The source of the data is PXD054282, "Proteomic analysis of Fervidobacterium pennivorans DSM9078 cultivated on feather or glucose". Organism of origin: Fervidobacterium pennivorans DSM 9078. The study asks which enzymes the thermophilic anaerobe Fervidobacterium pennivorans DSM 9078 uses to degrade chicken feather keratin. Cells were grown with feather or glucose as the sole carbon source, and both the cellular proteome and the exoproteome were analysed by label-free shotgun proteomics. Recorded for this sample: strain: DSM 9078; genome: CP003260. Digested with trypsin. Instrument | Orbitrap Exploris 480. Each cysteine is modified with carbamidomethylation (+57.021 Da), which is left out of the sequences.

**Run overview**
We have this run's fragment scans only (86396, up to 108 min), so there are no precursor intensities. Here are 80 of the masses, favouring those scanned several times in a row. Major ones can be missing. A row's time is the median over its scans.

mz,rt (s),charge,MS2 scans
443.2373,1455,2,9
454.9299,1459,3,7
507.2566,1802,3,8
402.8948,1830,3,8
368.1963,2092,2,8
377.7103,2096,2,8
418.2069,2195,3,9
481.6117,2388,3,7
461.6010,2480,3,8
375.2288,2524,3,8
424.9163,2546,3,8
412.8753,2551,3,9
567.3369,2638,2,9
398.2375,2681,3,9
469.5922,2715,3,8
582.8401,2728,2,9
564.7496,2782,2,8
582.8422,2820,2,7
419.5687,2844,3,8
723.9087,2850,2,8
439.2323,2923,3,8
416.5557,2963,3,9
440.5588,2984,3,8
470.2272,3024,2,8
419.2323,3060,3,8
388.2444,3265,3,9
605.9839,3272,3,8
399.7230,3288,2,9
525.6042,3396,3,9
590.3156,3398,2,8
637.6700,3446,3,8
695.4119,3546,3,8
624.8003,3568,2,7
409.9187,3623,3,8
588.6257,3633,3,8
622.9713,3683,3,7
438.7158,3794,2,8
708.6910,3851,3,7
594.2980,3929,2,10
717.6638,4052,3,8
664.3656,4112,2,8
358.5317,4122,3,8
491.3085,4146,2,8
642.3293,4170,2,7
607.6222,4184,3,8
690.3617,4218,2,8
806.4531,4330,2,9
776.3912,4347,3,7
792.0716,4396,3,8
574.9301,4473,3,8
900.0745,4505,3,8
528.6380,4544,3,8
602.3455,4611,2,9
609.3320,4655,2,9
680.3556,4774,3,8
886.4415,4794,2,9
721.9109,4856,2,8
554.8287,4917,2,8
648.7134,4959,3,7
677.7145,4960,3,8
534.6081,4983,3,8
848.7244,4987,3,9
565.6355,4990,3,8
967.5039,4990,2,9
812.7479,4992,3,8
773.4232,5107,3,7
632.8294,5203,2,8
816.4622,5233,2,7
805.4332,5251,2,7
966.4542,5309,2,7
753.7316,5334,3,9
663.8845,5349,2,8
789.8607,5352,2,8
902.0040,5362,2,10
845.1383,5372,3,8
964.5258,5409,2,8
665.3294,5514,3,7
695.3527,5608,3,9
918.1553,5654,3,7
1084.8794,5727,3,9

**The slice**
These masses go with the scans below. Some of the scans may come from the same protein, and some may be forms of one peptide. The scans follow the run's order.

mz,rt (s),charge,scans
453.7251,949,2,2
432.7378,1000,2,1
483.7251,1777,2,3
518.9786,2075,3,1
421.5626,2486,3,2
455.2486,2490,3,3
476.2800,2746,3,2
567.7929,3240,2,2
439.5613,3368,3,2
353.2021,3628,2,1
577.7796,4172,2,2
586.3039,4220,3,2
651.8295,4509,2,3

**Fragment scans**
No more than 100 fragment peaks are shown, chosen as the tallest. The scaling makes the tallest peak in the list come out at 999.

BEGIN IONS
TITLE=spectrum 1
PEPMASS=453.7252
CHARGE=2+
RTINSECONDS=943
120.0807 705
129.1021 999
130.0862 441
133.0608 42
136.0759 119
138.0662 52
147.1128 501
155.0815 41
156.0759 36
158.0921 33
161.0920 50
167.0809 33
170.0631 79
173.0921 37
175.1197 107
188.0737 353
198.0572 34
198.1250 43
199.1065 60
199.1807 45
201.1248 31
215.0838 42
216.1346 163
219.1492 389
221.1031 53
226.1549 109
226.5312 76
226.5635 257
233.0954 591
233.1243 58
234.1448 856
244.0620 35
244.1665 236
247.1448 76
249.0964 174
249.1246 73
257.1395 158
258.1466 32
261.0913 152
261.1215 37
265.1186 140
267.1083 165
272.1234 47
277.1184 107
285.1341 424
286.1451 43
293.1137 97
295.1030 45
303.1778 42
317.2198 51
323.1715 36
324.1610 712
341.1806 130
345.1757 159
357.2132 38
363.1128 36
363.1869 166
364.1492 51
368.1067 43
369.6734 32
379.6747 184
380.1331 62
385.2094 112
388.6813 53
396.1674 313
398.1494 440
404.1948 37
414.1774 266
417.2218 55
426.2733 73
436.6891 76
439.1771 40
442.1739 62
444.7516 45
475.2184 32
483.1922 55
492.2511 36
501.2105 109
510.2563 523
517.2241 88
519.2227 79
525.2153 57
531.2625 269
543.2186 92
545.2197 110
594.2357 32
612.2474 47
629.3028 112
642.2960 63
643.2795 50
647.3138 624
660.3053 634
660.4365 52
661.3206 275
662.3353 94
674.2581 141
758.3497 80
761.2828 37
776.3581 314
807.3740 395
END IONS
Matched peaks:
y1 175.12
y2 303.18
y3 417.22
y4 531.26
y5 660.31
y6 807.37
y6++ 404.19
b2 247.14
y1-NH3 158.09
y5-H2O 642.30
y5-NH3 643.28
a2 219.15
imm. F 120.08
Candidate sequences:
1. VFENNQR - 0.99
Protein: Acetyltransferase, ribosomal protein N-acetylase (Ferpe_1611, H9UDS7)
Probably mixed in: MEHFESK (2+), giving y1 147.11, y2 234.14, b2 261.09, y3 363.19, b3 398.15, y4 510.26, b4 545.22, y5 647.31, b5 674.26, y6 776.36

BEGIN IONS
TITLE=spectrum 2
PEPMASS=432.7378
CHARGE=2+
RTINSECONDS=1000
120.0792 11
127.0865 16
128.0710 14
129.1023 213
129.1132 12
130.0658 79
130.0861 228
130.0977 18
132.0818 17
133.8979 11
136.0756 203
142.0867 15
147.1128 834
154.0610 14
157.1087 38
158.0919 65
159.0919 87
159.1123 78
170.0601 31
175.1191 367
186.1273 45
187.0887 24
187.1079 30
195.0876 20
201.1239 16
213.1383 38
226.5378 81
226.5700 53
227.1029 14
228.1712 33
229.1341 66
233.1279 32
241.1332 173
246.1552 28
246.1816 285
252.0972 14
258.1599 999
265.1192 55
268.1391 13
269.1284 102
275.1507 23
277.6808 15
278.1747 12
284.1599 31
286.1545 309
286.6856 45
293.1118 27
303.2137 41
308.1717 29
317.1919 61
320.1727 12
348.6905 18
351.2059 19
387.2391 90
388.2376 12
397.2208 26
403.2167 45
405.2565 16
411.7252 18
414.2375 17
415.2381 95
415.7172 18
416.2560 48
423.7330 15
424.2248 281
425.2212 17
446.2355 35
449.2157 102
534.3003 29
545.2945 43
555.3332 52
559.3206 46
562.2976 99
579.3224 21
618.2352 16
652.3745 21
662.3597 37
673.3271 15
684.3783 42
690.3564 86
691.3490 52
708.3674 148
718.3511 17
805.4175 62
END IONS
Matched peaks: none made
Candidate sequences: none found

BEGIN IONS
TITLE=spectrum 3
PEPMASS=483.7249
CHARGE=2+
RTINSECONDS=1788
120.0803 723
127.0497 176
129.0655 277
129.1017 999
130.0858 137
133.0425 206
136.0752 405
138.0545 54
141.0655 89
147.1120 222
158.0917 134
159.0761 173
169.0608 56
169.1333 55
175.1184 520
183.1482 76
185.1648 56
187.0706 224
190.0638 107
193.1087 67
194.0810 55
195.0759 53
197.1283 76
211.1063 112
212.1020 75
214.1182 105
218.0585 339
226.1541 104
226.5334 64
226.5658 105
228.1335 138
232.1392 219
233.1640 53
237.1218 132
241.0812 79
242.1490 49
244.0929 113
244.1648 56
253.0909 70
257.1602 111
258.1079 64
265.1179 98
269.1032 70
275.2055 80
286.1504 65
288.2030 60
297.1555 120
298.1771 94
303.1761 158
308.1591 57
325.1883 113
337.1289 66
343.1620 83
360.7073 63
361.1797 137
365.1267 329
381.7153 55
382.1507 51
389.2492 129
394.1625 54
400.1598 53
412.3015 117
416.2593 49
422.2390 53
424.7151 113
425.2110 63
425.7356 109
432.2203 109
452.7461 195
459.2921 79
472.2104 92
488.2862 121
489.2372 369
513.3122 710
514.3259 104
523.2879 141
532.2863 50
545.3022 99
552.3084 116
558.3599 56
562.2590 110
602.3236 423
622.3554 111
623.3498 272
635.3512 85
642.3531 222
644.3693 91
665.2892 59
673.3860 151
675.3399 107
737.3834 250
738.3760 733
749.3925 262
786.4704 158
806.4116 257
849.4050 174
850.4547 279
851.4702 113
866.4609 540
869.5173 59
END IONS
Matched peaks:
y1 175.12
y2 232.14
y3 361.18
y4 489.24
y5 602.32
y6 749.39
y7 806.41
b2 218.06
b3 365.13
y1-NH3 158.09
y4-NH3 472.21
a1 133.04
a2 190.06
a3 337.13
imm. F 120.08
Candidate sequences:
1. CGFIQEGR - 0.99
Protein: Acetyltransferase, ribosomal protein N-acetylase (Ferpe_1611, H9UDS7)
Probably mixed in: AGEEGGVLDVTM[+15.9949]KK (3+), giving b2 129.07, y1 147.11, b3 258.11, y2 275.21, y3 422.24, y4 523.29, y5 622.36, y6 737.38

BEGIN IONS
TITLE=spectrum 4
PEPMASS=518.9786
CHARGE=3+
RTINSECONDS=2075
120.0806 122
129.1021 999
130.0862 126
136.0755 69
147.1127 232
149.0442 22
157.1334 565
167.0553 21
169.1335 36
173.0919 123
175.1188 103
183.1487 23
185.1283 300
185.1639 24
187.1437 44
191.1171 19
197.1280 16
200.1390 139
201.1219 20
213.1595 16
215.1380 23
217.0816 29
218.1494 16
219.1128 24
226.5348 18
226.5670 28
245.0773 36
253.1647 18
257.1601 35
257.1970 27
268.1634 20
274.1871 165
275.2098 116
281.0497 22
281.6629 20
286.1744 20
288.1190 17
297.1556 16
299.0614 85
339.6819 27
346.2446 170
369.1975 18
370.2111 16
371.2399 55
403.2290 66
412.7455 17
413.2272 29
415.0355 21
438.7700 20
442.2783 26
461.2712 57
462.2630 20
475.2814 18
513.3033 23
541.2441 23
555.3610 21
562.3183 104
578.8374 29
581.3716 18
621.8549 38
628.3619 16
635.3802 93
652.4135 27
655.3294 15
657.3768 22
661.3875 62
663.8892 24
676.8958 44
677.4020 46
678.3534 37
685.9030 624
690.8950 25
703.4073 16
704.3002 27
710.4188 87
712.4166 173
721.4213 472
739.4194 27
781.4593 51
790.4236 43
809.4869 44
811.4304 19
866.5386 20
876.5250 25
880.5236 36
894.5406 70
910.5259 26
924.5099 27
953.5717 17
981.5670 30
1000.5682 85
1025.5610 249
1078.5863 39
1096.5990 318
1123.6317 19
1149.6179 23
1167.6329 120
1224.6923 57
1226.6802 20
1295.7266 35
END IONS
Matched peaks:
y1 147.11
y2 275.21
y3 346.24
y4 461.27
y5 562.32
y5++ 281.66
y6 661.39
y7 790.42
y9 1000.57
y10++ 578.84
y11++ 635.38
y12++ 685.90
y13++ 721.42
b2 185.13
b3 286.17
b5 555.36
b6 652.41
b8 894.54
y1-H2O 129.10
y1-NH3 130.09
y2-H2O 257.20
y12-H2O++ 676.90
y13-H2O++ 712.42
b3-H2O 268.16
b8-H2O 876.53
b8-H2O++ 438.77
a2 157.13
parent-NH3+++ 513.30
int(AT) 173.09
int(TL-CO) 187.14
int(TL-H2O) 197.13
int(AK) 200.14
int(VT) 201.12
int(TL) 215.14
int(TD) 217.08
int(TDA) 288.12
int(TLR) 371.24
int(ATLR) 442.28
int(PIEVTD) 655.33
y12-H2O++ 13C 677.40
Candidate sequences:
1. LATLRPIEVTDAKK - 0.99
Protein: Acetyltransferase, ribosomal protein N-acetylase (Ferpe_1611, H9UDS7)

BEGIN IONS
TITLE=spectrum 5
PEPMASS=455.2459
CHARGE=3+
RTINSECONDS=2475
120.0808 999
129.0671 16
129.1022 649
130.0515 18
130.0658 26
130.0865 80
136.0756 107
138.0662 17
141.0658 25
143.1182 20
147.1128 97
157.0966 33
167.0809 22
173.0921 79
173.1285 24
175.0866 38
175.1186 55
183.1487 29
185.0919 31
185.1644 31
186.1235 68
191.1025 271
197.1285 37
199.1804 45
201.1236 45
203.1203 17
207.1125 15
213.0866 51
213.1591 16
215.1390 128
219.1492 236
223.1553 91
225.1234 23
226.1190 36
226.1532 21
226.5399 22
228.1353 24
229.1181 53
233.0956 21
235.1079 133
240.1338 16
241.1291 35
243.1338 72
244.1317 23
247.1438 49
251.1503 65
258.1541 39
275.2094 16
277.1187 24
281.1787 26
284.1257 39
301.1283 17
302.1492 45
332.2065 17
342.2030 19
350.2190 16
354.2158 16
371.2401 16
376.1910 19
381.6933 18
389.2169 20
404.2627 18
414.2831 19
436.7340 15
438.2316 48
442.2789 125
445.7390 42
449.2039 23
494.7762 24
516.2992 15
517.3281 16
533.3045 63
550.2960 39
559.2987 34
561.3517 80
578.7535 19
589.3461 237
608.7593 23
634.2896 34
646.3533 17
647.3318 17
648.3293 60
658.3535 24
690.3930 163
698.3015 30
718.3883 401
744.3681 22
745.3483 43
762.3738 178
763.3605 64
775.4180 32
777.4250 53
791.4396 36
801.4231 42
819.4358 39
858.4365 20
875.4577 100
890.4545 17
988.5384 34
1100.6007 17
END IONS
Matched peaks:
y1 147.11
y3 404.26
y4 533.30
y5 648.33
y6 762.37
y6++ 381.69
y7 875.46
y7++ 438.23
y8 988.54
y8++ 494.78
y9++ 559.30
b2 247.14
b3 376.19
y1-H2O 129.10
y1-NH3 130.09
y4-H2O++ 258.15
y6-H2O 744.37
y6-NH3 745.35
y7-NH3 858.44
y9-H2O++ 550.30
a2 219.15
int(VEL) 342.20
imm. F 120.08
Candidate sequences:
1. FVELINDERTK - 0.99
Protein: Acetyltransferase, ribosomal protein N-acetylase (Ferpe_1611, H9UDS7)

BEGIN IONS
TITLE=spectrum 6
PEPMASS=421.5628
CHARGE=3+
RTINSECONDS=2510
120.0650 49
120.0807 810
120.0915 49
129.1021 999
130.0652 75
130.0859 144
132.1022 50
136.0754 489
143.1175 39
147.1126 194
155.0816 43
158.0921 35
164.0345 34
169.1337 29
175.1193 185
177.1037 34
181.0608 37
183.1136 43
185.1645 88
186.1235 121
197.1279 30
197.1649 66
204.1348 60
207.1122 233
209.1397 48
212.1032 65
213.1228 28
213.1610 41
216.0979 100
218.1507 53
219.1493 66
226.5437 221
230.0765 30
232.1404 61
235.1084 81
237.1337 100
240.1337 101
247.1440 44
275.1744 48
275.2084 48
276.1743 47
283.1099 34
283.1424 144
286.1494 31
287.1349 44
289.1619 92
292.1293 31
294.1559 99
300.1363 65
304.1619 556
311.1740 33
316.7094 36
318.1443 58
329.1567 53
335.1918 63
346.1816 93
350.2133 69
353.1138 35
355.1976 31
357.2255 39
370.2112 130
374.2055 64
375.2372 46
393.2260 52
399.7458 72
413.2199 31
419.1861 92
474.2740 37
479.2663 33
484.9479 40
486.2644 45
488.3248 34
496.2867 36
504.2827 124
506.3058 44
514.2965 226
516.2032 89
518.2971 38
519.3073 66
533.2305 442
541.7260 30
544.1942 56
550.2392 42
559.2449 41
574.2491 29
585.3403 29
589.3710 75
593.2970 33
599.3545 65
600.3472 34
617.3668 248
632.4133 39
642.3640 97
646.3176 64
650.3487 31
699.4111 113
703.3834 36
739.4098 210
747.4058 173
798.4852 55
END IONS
Matched peaks:
y1 175.12
y2 304.16
y3 419.19
y4 533.23
y5 646.32
b2 276.17
b3 375.24
b4 504.28
b5 617.37
y1-NH3 158.09
y2-H2O 286.15
y2-NH3 287.13
y4-NH3 516.20
b3-H2O 357.23
b5-H2O 599.35
b5-NH3 600.35
a5 589.37
imm. F 120.08
Candidate sequences:
1. KFVELINDER - 0.99
Protein: Acetyltransferase, ribosomal protein N-acetylase (Ferpe_1611, H9UDS7)

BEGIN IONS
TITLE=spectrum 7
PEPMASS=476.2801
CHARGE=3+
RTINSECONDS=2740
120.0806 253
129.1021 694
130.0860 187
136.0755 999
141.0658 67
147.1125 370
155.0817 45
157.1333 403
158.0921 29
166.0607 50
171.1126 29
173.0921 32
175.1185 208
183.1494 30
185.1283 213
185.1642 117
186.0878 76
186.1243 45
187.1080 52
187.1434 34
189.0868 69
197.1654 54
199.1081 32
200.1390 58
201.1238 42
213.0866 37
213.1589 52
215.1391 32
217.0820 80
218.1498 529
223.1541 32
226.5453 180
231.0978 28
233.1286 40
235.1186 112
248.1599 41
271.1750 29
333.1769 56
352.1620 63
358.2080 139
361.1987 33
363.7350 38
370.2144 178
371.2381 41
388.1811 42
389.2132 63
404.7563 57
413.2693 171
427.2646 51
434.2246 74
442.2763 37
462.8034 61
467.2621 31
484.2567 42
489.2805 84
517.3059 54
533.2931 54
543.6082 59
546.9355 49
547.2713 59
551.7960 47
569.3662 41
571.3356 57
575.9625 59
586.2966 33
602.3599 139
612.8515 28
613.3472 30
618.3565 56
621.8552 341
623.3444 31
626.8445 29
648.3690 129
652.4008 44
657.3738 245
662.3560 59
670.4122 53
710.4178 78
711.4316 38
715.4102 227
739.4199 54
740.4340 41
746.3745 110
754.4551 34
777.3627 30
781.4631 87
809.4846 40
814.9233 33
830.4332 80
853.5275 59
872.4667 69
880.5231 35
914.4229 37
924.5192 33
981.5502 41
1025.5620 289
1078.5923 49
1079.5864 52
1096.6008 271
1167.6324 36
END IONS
Against scan 4, the neutral mass is about 128.10 Da lighter. Shared peaks include scan 4's b2 and y1. Moved by the same mass: scan 4's y3 to 218.15 (y2 here), y4 to 333.18 (y3 here), y5 to 434.22 (y4 here), y6 to 533.29 (y5 here), y9 to 872.47 (y8 here).
Matched peaks:
y1 147.11
y2 218.15
y3 333.18
y4 434.22
y5 533.29
y8 872.47
y10++ 571.34
y11++ 621.86
y12++ 657.37
b2 185.13
y1-H2O 129.10
y1-NH3 130.09
y2-H2O 200.14
y2-NH3 201.12
y11-H2O++ 612.85
y11-NH3++ 613.35
y12-H2O++ 648.37
a2 157.13
int(TLR) 371.24
int(ATLR) 442.28
Candidate sequences:
1. LATLRPIEVTDAK - 0.99
Protein: Acetyltransferase, ribosomal protein N-acetylase (Ferpe_1611, H9UDS7)

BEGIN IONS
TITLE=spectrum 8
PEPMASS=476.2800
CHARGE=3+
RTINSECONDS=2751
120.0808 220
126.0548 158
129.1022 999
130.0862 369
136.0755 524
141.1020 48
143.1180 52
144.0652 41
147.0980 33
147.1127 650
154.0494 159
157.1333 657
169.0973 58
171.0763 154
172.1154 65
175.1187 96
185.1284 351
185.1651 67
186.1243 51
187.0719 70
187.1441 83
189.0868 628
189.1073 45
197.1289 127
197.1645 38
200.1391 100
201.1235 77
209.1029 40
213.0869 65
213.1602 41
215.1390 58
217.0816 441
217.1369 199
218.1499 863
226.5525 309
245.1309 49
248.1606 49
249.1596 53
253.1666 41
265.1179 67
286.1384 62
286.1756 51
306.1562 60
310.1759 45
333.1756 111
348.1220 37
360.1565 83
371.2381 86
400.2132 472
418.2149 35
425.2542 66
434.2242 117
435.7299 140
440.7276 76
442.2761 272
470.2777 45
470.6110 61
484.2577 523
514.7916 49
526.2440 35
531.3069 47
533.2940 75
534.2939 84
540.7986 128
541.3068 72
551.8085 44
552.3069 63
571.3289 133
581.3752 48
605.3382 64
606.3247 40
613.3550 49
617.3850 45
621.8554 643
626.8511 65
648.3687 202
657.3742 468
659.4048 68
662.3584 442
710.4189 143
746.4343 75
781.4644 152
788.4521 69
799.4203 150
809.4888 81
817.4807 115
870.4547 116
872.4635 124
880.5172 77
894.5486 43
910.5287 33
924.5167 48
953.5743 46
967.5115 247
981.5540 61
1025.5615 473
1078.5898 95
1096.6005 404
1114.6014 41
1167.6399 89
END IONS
Same precursor as scan 7 and at about the same time. The peaks in common include scan 7's y2, y3, y4, y5, y8, y10++, y11++ and y12++.
Matched peaks:
y1 147.11
y2 218.15
y3 333.18
y4 434.22
y5 533.29
y8 872.46
y9++ 514.79
y10++ 571.33
y11++ 621.86
y12++ 657.37
b2 185.13
b3 286.18
b8 894.55
b11++ 605.34
y1-H2O 129.10
y1-NH3 130.09
y2-H2O 200.14
y2-NH3 201.12
y4-NH3++ 209.10
y12-H2O++ 648.37
a2 157.13
parent-H2O+++ 470.28
parent-NH3+++ 470.61
int(TLR) 371.24
int(ATLR) 442.28
Candidate sequences:
1. LATLRPIEVTDAK - 0.98
Protein: Acetyltransferase, ribosomal protein N-acetylase (Ferpe_1611, H9UDS7)

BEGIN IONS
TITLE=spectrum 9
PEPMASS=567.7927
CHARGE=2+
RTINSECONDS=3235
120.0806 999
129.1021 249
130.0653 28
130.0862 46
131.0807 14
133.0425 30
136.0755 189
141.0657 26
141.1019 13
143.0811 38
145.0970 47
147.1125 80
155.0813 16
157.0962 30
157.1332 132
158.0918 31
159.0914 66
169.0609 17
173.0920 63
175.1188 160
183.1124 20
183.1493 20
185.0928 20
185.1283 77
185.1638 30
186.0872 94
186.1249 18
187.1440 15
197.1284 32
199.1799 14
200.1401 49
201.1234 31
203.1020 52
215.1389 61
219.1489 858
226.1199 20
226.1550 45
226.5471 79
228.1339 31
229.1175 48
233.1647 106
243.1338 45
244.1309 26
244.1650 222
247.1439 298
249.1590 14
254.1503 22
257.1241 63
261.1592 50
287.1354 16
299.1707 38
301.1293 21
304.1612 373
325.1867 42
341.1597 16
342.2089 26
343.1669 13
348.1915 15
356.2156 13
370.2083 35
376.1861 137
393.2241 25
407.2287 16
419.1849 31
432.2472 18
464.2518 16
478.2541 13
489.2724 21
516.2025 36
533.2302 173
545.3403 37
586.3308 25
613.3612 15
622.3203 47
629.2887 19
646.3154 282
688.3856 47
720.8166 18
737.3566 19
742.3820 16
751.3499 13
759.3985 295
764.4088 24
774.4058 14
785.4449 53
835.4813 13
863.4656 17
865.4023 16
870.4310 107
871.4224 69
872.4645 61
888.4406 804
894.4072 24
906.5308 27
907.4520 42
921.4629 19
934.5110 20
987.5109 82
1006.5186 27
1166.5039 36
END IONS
Relative to scan 6, this peptide measures about 128.10 Da lighter. Recurring here: scan 6's y1, y2, y3, y4 and y5. Moved by the same mass: that scan's b3 to 247.14 (b2 here), b4 to 376.19 (b3 here), b5 to 489.27 (b4 here).
Matched peaks:
y1 175.12
y2 304.16
y3 419.18
y4 533.23
y5 646.32
y6 759.40
y7 888.44
y8 987.51
b2 247.14
b3 376.19
b4 489.27
y1-NH3 158.09
y2-NH3 287.14
y4-NH3 516.20
y5-NH3 629.29
y7-H2O 870.43
y7-NH3 871.42
a2 219.15
a3 348.19
int(IN-CO) 200.14
int(VE-CO) 201.12
int(EL-CO) 215.14
int(IN) 228.13
int(VE) 229.12
int(EL) 243.13
int(ELI) 356.22
imm. F 120.08
Candidate sequences:
1. FVELINDER - 0.99
Protein: Acetyltransferase, ribosomal protein N-acetylase (Ferpe_1611, H9UDS7)

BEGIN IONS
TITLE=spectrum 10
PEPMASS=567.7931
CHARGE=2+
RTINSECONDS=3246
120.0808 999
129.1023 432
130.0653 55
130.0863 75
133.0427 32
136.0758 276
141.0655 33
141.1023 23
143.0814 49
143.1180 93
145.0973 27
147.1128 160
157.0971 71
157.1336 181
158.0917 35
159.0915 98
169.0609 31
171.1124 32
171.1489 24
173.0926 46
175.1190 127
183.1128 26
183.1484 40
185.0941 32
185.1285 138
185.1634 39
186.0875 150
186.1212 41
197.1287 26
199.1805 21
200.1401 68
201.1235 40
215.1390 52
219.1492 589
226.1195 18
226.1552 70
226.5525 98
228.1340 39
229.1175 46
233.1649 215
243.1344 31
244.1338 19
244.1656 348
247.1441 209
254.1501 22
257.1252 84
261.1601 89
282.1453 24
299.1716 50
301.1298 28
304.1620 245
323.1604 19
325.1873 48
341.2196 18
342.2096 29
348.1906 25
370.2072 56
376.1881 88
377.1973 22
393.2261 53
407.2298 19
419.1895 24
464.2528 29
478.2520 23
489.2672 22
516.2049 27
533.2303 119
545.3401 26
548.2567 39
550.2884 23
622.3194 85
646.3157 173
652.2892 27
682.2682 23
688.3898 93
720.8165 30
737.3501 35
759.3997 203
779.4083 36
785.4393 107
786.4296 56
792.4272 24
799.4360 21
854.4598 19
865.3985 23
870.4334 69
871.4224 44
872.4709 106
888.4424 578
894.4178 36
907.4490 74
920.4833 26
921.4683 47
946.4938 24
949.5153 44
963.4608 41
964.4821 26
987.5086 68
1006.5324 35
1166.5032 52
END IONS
Same precursor as scan 9 and at about the same time. Recurring here: scan 9's y1, y2, y3, y4, y5, y6, y7 and y8.
Matched peaks:
y1 175.12
y2 304.16
y3 419.19
y4 533.23
y5 646.32
y6 759.40
y7 888.44
y8 987.51
b2 247.14
b3 376.19
b4 489.27
y1-NH3 158.09
y4-NH3 516.20
y7-H2O 870.43
y7-NH3 871.42
a2 219.15
a3 348.19
int(IN-CO) 200.14
int(VE-CO) 201.12
int(EL-CO) 215.14
int(IN) 228.13
int(VE) 229.12
int(EL) 243.13
int(LIN) 341.22
imm. F 120.08
Candidate sequences:
1. FVELINDER - 0.99
Protein: Acetyltransferase, ribosomal protein N-acetylase (Ferpe_1611, H9UDS7)

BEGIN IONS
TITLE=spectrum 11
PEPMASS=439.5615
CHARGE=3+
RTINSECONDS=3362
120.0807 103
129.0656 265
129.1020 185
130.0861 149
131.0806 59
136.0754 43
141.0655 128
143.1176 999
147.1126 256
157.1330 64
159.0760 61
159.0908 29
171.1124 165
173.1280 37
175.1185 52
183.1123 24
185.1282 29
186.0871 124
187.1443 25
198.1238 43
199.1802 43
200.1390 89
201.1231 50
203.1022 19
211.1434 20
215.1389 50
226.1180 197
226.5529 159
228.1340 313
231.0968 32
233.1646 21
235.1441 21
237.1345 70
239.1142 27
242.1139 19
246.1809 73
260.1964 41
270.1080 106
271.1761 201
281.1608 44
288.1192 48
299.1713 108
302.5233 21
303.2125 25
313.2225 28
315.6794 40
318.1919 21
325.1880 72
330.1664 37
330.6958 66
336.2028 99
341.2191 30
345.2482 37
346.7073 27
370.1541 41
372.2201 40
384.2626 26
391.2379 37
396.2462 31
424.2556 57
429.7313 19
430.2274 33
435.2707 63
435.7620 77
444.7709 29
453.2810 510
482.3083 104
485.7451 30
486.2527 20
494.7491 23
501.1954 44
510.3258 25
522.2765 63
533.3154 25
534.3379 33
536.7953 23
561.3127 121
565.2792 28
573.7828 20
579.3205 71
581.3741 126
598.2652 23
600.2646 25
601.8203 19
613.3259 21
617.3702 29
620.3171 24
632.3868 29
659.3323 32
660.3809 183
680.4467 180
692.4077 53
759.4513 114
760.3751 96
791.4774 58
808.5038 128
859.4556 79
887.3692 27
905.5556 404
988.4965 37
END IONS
Matched peaks:
y1 147.11
y2 260.20
y3 391.24
y4 522.28
y5 659.33
y5++ 330.17
y6 760.38
y7 859.46
y7++ 430.23
y8 988.50
y8++ 494.75
y10++ 573.78
b2 171.11
b3 228.13
y1-H2O 129.10
y1-NH3 130.09
y8-H2O++ 485.75
y10-NH3++ 565.28
a2 143.12
a3 200.14
int(GTE-H2O) 270.11
int(GTE) 288.12
int(THM) 370.15
int(THMM) 501.20
Candidate sequences:
1. GIGTEVTHMMLK - 0.99
Protein: Acetyltransferase, ribosomal protein N-acetylase (Ferpe_1611, H9UDS7)
Probably mixed in: AGGIIPQVVHVVK (3+), giving b2 129.07, b3 186.09, y2 246.18, b4 299.17, y3 345.25, y4 482.31, y5 581.37, y6 680.45, y7 808.50, y8 905.56

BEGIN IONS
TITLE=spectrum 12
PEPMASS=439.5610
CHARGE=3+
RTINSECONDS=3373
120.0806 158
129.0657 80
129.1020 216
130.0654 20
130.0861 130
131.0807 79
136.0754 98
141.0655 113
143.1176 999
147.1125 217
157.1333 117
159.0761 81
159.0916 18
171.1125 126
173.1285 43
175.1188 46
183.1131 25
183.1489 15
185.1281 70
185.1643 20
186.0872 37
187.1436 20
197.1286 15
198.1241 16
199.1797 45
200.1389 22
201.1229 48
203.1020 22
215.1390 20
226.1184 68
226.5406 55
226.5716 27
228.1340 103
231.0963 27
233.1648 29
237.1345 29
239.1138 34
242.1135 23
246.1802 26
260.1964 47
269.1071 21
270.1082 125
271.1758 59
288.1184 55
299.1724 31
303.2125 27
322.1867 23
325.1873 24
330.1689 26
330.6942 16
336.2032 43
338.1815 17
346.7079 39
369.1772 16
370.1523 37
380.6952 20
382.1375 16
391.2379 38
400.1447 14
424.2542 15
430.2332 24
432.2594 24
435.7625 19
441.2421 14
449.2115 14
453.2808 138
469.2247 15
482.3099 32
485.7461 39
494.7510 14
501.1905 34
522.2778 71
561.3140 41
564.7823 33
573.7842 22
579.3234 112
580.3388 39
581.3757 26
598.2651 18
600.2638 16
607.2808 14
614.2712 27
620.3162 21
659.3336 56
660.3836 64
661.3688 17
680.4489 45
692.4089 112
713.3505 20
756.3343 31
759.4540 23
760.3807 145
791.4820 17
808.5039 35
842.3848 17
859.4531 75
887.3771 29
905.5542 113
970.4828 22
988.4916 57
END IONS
The same precursor as scan 11 and at about the same time. Recurring here: that scan's y5, y5++, y6, y7, y7++, y8, y8++ and y10++.
Matched peaks:
y1 147.11
y2 260.20
y3 391.24
y4 522.28
y5 659.33
y5++ 330.17
y6 760.38
y6++ 380.70
y7 859.45
y7++ 430.23
y8 988.49
y8++ 494.75
y10++ 573.78
b2 171.11
b3 228.13
y1-H2O 129.10
y1-NH3 130.09
y8-H2O 970.48
y8-H2O++ 485.75
y10-H2O++ 564.78
a2 143.12
a3 200.14
int(GTE-H2O) 270.11
int(GTE) 288.12
int(VTH) 338.18
int(THM) 370.15
int(HMM) 400.14
int(VTHM) 469.22
int(THMM) 501.19
Candidate sequences:
1. GIGTEVTHMMLK - 0.99
Protein: Acetyltransferase, ribosomal protein N-acetylase (Ferpe_1611, H9UDS7)
Probably mixed in: AGGIIPQVVHVVK (3+), giving b2 129.07, b3 186.09, y2 246.18, b4 299.17, y4 482.31, y5 581.38, y6 680.45, y7 808.50, y8 905.55

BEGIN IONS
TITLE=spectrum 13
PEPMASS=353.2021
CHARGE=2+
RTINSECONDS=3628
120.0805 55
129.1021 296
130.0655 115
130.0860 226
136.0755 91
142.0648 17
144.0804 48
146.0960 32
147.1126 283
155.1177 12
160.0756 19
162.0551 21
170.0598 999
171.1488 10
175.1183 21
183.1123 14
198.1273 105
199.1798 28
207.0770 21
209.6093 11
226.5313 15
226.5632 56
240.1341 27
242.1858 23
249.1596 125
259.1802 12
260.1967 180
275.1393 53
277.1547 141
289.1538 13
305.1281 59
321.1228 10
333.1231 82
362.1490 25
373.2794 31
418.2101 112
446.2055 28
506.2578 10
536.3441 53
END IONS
Matched peaks: none made
Candidate sequences: unknown

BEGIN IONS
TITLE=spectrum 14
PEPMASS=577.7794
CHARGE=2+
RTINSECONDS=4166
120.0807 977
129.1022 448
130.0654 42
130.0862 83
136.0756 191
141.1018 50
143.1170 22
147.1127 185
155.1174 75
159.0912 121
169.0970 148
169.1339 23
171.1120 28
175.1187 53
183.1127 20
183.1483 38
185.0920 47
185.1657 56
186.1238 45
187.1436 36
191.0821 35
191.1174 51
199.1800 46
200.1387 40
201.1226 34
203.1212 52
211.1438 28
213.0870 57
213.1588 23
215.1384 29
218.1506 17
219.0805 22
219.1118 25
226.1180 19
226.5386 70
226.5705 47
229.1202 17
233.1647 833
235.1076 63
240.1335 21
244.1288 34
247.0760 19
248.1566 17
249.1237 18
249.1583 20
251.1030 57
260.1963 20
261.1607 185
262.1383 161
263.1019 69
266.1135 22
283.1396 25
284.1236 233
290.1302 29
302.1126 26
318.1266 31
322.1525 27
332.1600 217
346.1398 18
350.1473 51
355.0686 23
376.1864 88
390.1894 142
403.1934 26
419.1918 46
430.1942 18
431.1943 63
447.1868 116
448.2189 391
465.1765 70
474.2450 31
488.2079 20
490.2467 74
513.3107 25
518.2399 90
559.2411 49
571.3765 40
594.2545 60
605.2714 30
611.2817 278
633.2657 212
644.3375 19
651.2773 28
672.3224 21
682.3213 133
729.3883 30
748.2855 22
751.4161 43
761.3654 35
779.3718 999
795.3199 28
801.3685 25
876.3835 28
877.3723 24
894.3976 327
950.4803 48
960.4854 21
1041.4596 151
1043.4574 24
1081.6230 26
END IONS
Matched peaks:
y1 147.11
y2 262.14
y3 448.22
y4 611.28
y5 682.32
y6 779.37
y6++ 390.19
y7 894.40
y8 1041.46
b2 261.16
b3 376.19
y1-H2O 129.10
y1-NH3 130.09
y2-H2O 244.13
y3-NH3 431.19
y4-NH3 594.25
y6-H2O 761.37
y7-H2O 876.38
y7-NH3 877.37
a2 233.16
int(PA-CO) 141.10
int(PA) 169.10
int(DP-CO) 185.09
int(DP) 213.09
int(AY) 235.11
int(FD) 263.10
int(DPA) 284.12
int(WD) 302.11
int(YW-CO) 322.15
int(PAY) 332.16
int(YW) 350.15
int(DPAY) 447.19
int(YWD) 465.18
int(PAYW) 518.24
int(PAYWD) 633.27
imm. F 120.08
imm. Y 136.08
imm. W 159.09
Candidate sequences:
1. IFDPAYWDK - 0.99
Protein: Acetyltransferase, ribosomal protein N-acetylase (Ferpe_1611, H9UDS7)

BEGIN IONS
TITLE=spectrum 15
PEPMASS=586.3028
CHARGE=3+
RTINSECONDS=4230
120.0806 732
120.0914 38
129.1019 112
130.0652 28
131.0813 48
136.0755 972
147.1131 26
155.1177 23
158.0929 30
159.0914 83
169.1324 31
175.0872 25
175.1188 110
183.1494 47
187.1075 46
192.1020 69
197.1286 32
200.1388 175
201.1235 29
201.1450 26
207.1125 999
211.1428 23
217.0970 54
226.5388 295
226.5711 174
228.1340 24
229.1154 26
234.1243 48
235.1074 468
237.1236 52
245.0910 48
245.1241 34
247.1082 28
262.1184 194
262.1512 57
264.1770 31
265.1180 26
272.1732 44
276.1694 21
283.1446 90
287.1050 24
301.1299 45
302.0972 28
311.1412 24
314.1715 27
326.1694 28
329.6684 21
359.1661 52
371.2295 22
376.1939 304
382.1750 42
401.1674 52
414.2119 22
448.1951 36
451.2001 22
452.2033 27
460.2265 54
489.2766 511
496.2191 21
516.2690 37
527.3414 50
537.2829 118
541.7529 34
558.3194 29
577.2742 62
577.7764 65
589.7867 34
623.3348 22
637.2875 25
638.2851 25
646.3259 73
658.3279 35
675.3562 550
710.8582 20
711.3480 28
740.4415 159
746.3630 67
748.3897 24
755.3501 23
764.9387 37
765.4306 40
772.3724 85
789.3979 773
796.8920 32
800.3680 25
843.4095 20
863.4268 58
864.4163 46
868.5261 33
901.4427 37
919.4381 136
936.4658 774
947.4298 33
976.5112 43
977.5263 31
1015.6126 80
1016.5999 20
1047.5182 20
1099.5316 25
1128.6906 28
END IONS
Matched peaks: none made
Candidate sequences: unassigned
Seems to contain ions of: AYFNWINSR (2+), giving y1 175.12, b2 235.11, y2 262.15, y3 376.19, b3 382.18, y4 489.28, b4 496.22, y5 675.36, y6 789.40, y7 936.47, y8 1099.53

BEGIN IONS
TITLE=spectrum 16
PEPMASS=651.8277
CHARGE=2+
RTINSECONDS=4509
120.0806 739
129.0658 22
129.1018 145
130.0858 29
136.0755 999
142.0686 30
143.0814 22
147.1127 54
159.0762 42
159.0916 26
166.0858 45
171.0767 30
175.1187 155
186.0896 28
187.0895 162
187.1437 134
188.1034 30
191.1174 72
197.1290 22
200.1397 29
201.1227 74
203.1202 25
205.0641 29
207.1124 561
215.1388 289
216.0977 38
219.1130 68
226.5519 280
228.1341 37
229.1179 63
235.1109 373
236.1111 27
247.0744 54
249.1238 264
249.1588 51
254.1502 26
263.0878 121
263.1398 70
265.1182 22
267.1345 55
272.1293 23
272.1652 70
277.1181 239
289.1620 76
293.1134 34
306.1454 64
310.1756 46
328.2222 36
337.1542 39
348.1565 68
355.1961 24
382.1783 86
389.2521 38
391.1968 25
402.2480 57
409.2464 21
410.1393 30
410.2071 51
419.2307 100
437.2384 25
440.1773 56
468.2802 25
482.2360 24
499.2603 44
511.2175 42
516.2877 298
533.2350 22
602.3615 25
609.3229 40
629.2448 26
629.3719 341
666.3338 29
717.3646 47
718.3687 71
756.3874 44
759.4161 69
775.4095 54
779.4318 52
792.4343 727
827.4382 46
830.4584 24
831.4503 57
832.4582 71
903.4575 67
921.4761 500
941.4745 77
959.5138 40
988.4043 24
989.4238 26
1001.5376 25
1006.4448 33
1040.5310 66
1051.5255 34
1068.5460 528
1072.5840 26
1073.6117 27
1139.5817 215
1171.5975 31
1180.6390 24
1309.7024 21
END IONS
Matched peaks:
y1 175.12
y2 289.16
y3 402.25
y4 516.29
y5 629.37
y6 792.43
y7 921.48
y8 1068.55
y9 1139.58
b3 382.18
b4 511.22
y4-NH3 499.26
y6-NH3 775.41
y8-NH3 1051.53
a2 207.11
int(AF-CO) 191.12
int(LN-CO) 200.14
int(AF) 219.11
int(LN) 228.13
int(FE-CO) 249.12
int(EY-CO) 265.12
int(FE) 277.12
int(EY) 293.11
int(AFE) 348.16
int(YLN) 391.20
int(FEY) 440.18
imm. F 120.08
imm. Y 136.08
Candidate sequences:
1. YAFEYLNLNR - 0.99
Protein: Acetyltransferase, ribosomal protein N-acetylase (Ferpe_1611, H9UDS7)
Probably mixed in: MMVNAFAEVYK (2+), giving y1 147.11, b2 263.09, y2 310.18, y3 409.25, y5 609.32, y6 756.39, y8 941.47

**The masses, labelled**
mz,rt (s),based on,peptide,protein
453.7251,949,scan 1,VFENNQR,"Acetyltransferase, ribosomal protein N-acetylase (H9UDS7)"
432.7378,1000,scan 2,no label,-
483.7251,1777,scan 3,CGFIQEGR,"Acetyltransferase, ribosomal protein N-acetylase (H9UDS7)"
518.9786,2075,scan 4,LATLRPIEVTDAKK,"Acetyltransferase, ribosomal protein N-acetylase (H9UDS7)"
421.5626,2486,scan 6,KFVELINDER,"Acetyltransferase, ribosomal protein N-acetylase (H9UDS7)"
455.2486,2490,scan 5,FVELINDERTK,"Acetyltransferase, ribosomal protein N-acetylase (H9UDS7)"
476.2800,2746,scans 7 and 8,LATLRPIEVTDAK,"Acetyltransferase, ribosomal protein N-acetylase (H9UDS7)"
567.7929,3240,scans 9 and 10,FVELINDER,"Acetyltransferase, ribosomal protein N-acetylase (H9UDS7)"
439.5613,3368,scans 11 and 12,GIGTEVTHMMLK,"Acetyltransferase, ribosomal protein N-acetylase (H9UDS7)"
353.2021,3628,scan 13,no label,-
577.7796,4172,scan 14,IFDPAYWDK,"Acetyltransferase, ribosomal protein N-acetylase (H9UDS7)"
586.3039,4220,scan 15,no label,-
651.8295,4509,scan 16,YAFEYLNLNR,"Acetyltransferase, ribosomal protein N-acetylase (H9UDS7)"

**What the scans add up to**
- Scans 1, 3, 4, 5, 6, 7, 8, 9, 10, 11, 12, 14 and 16: 10 peptides of Acetyltransferase, ribosomal protein N-acetylase (Ferpe_1611, H9UDS7). These scans cover residues 7-31, 91-121, 126-132 and 140-147 of its 178 residues.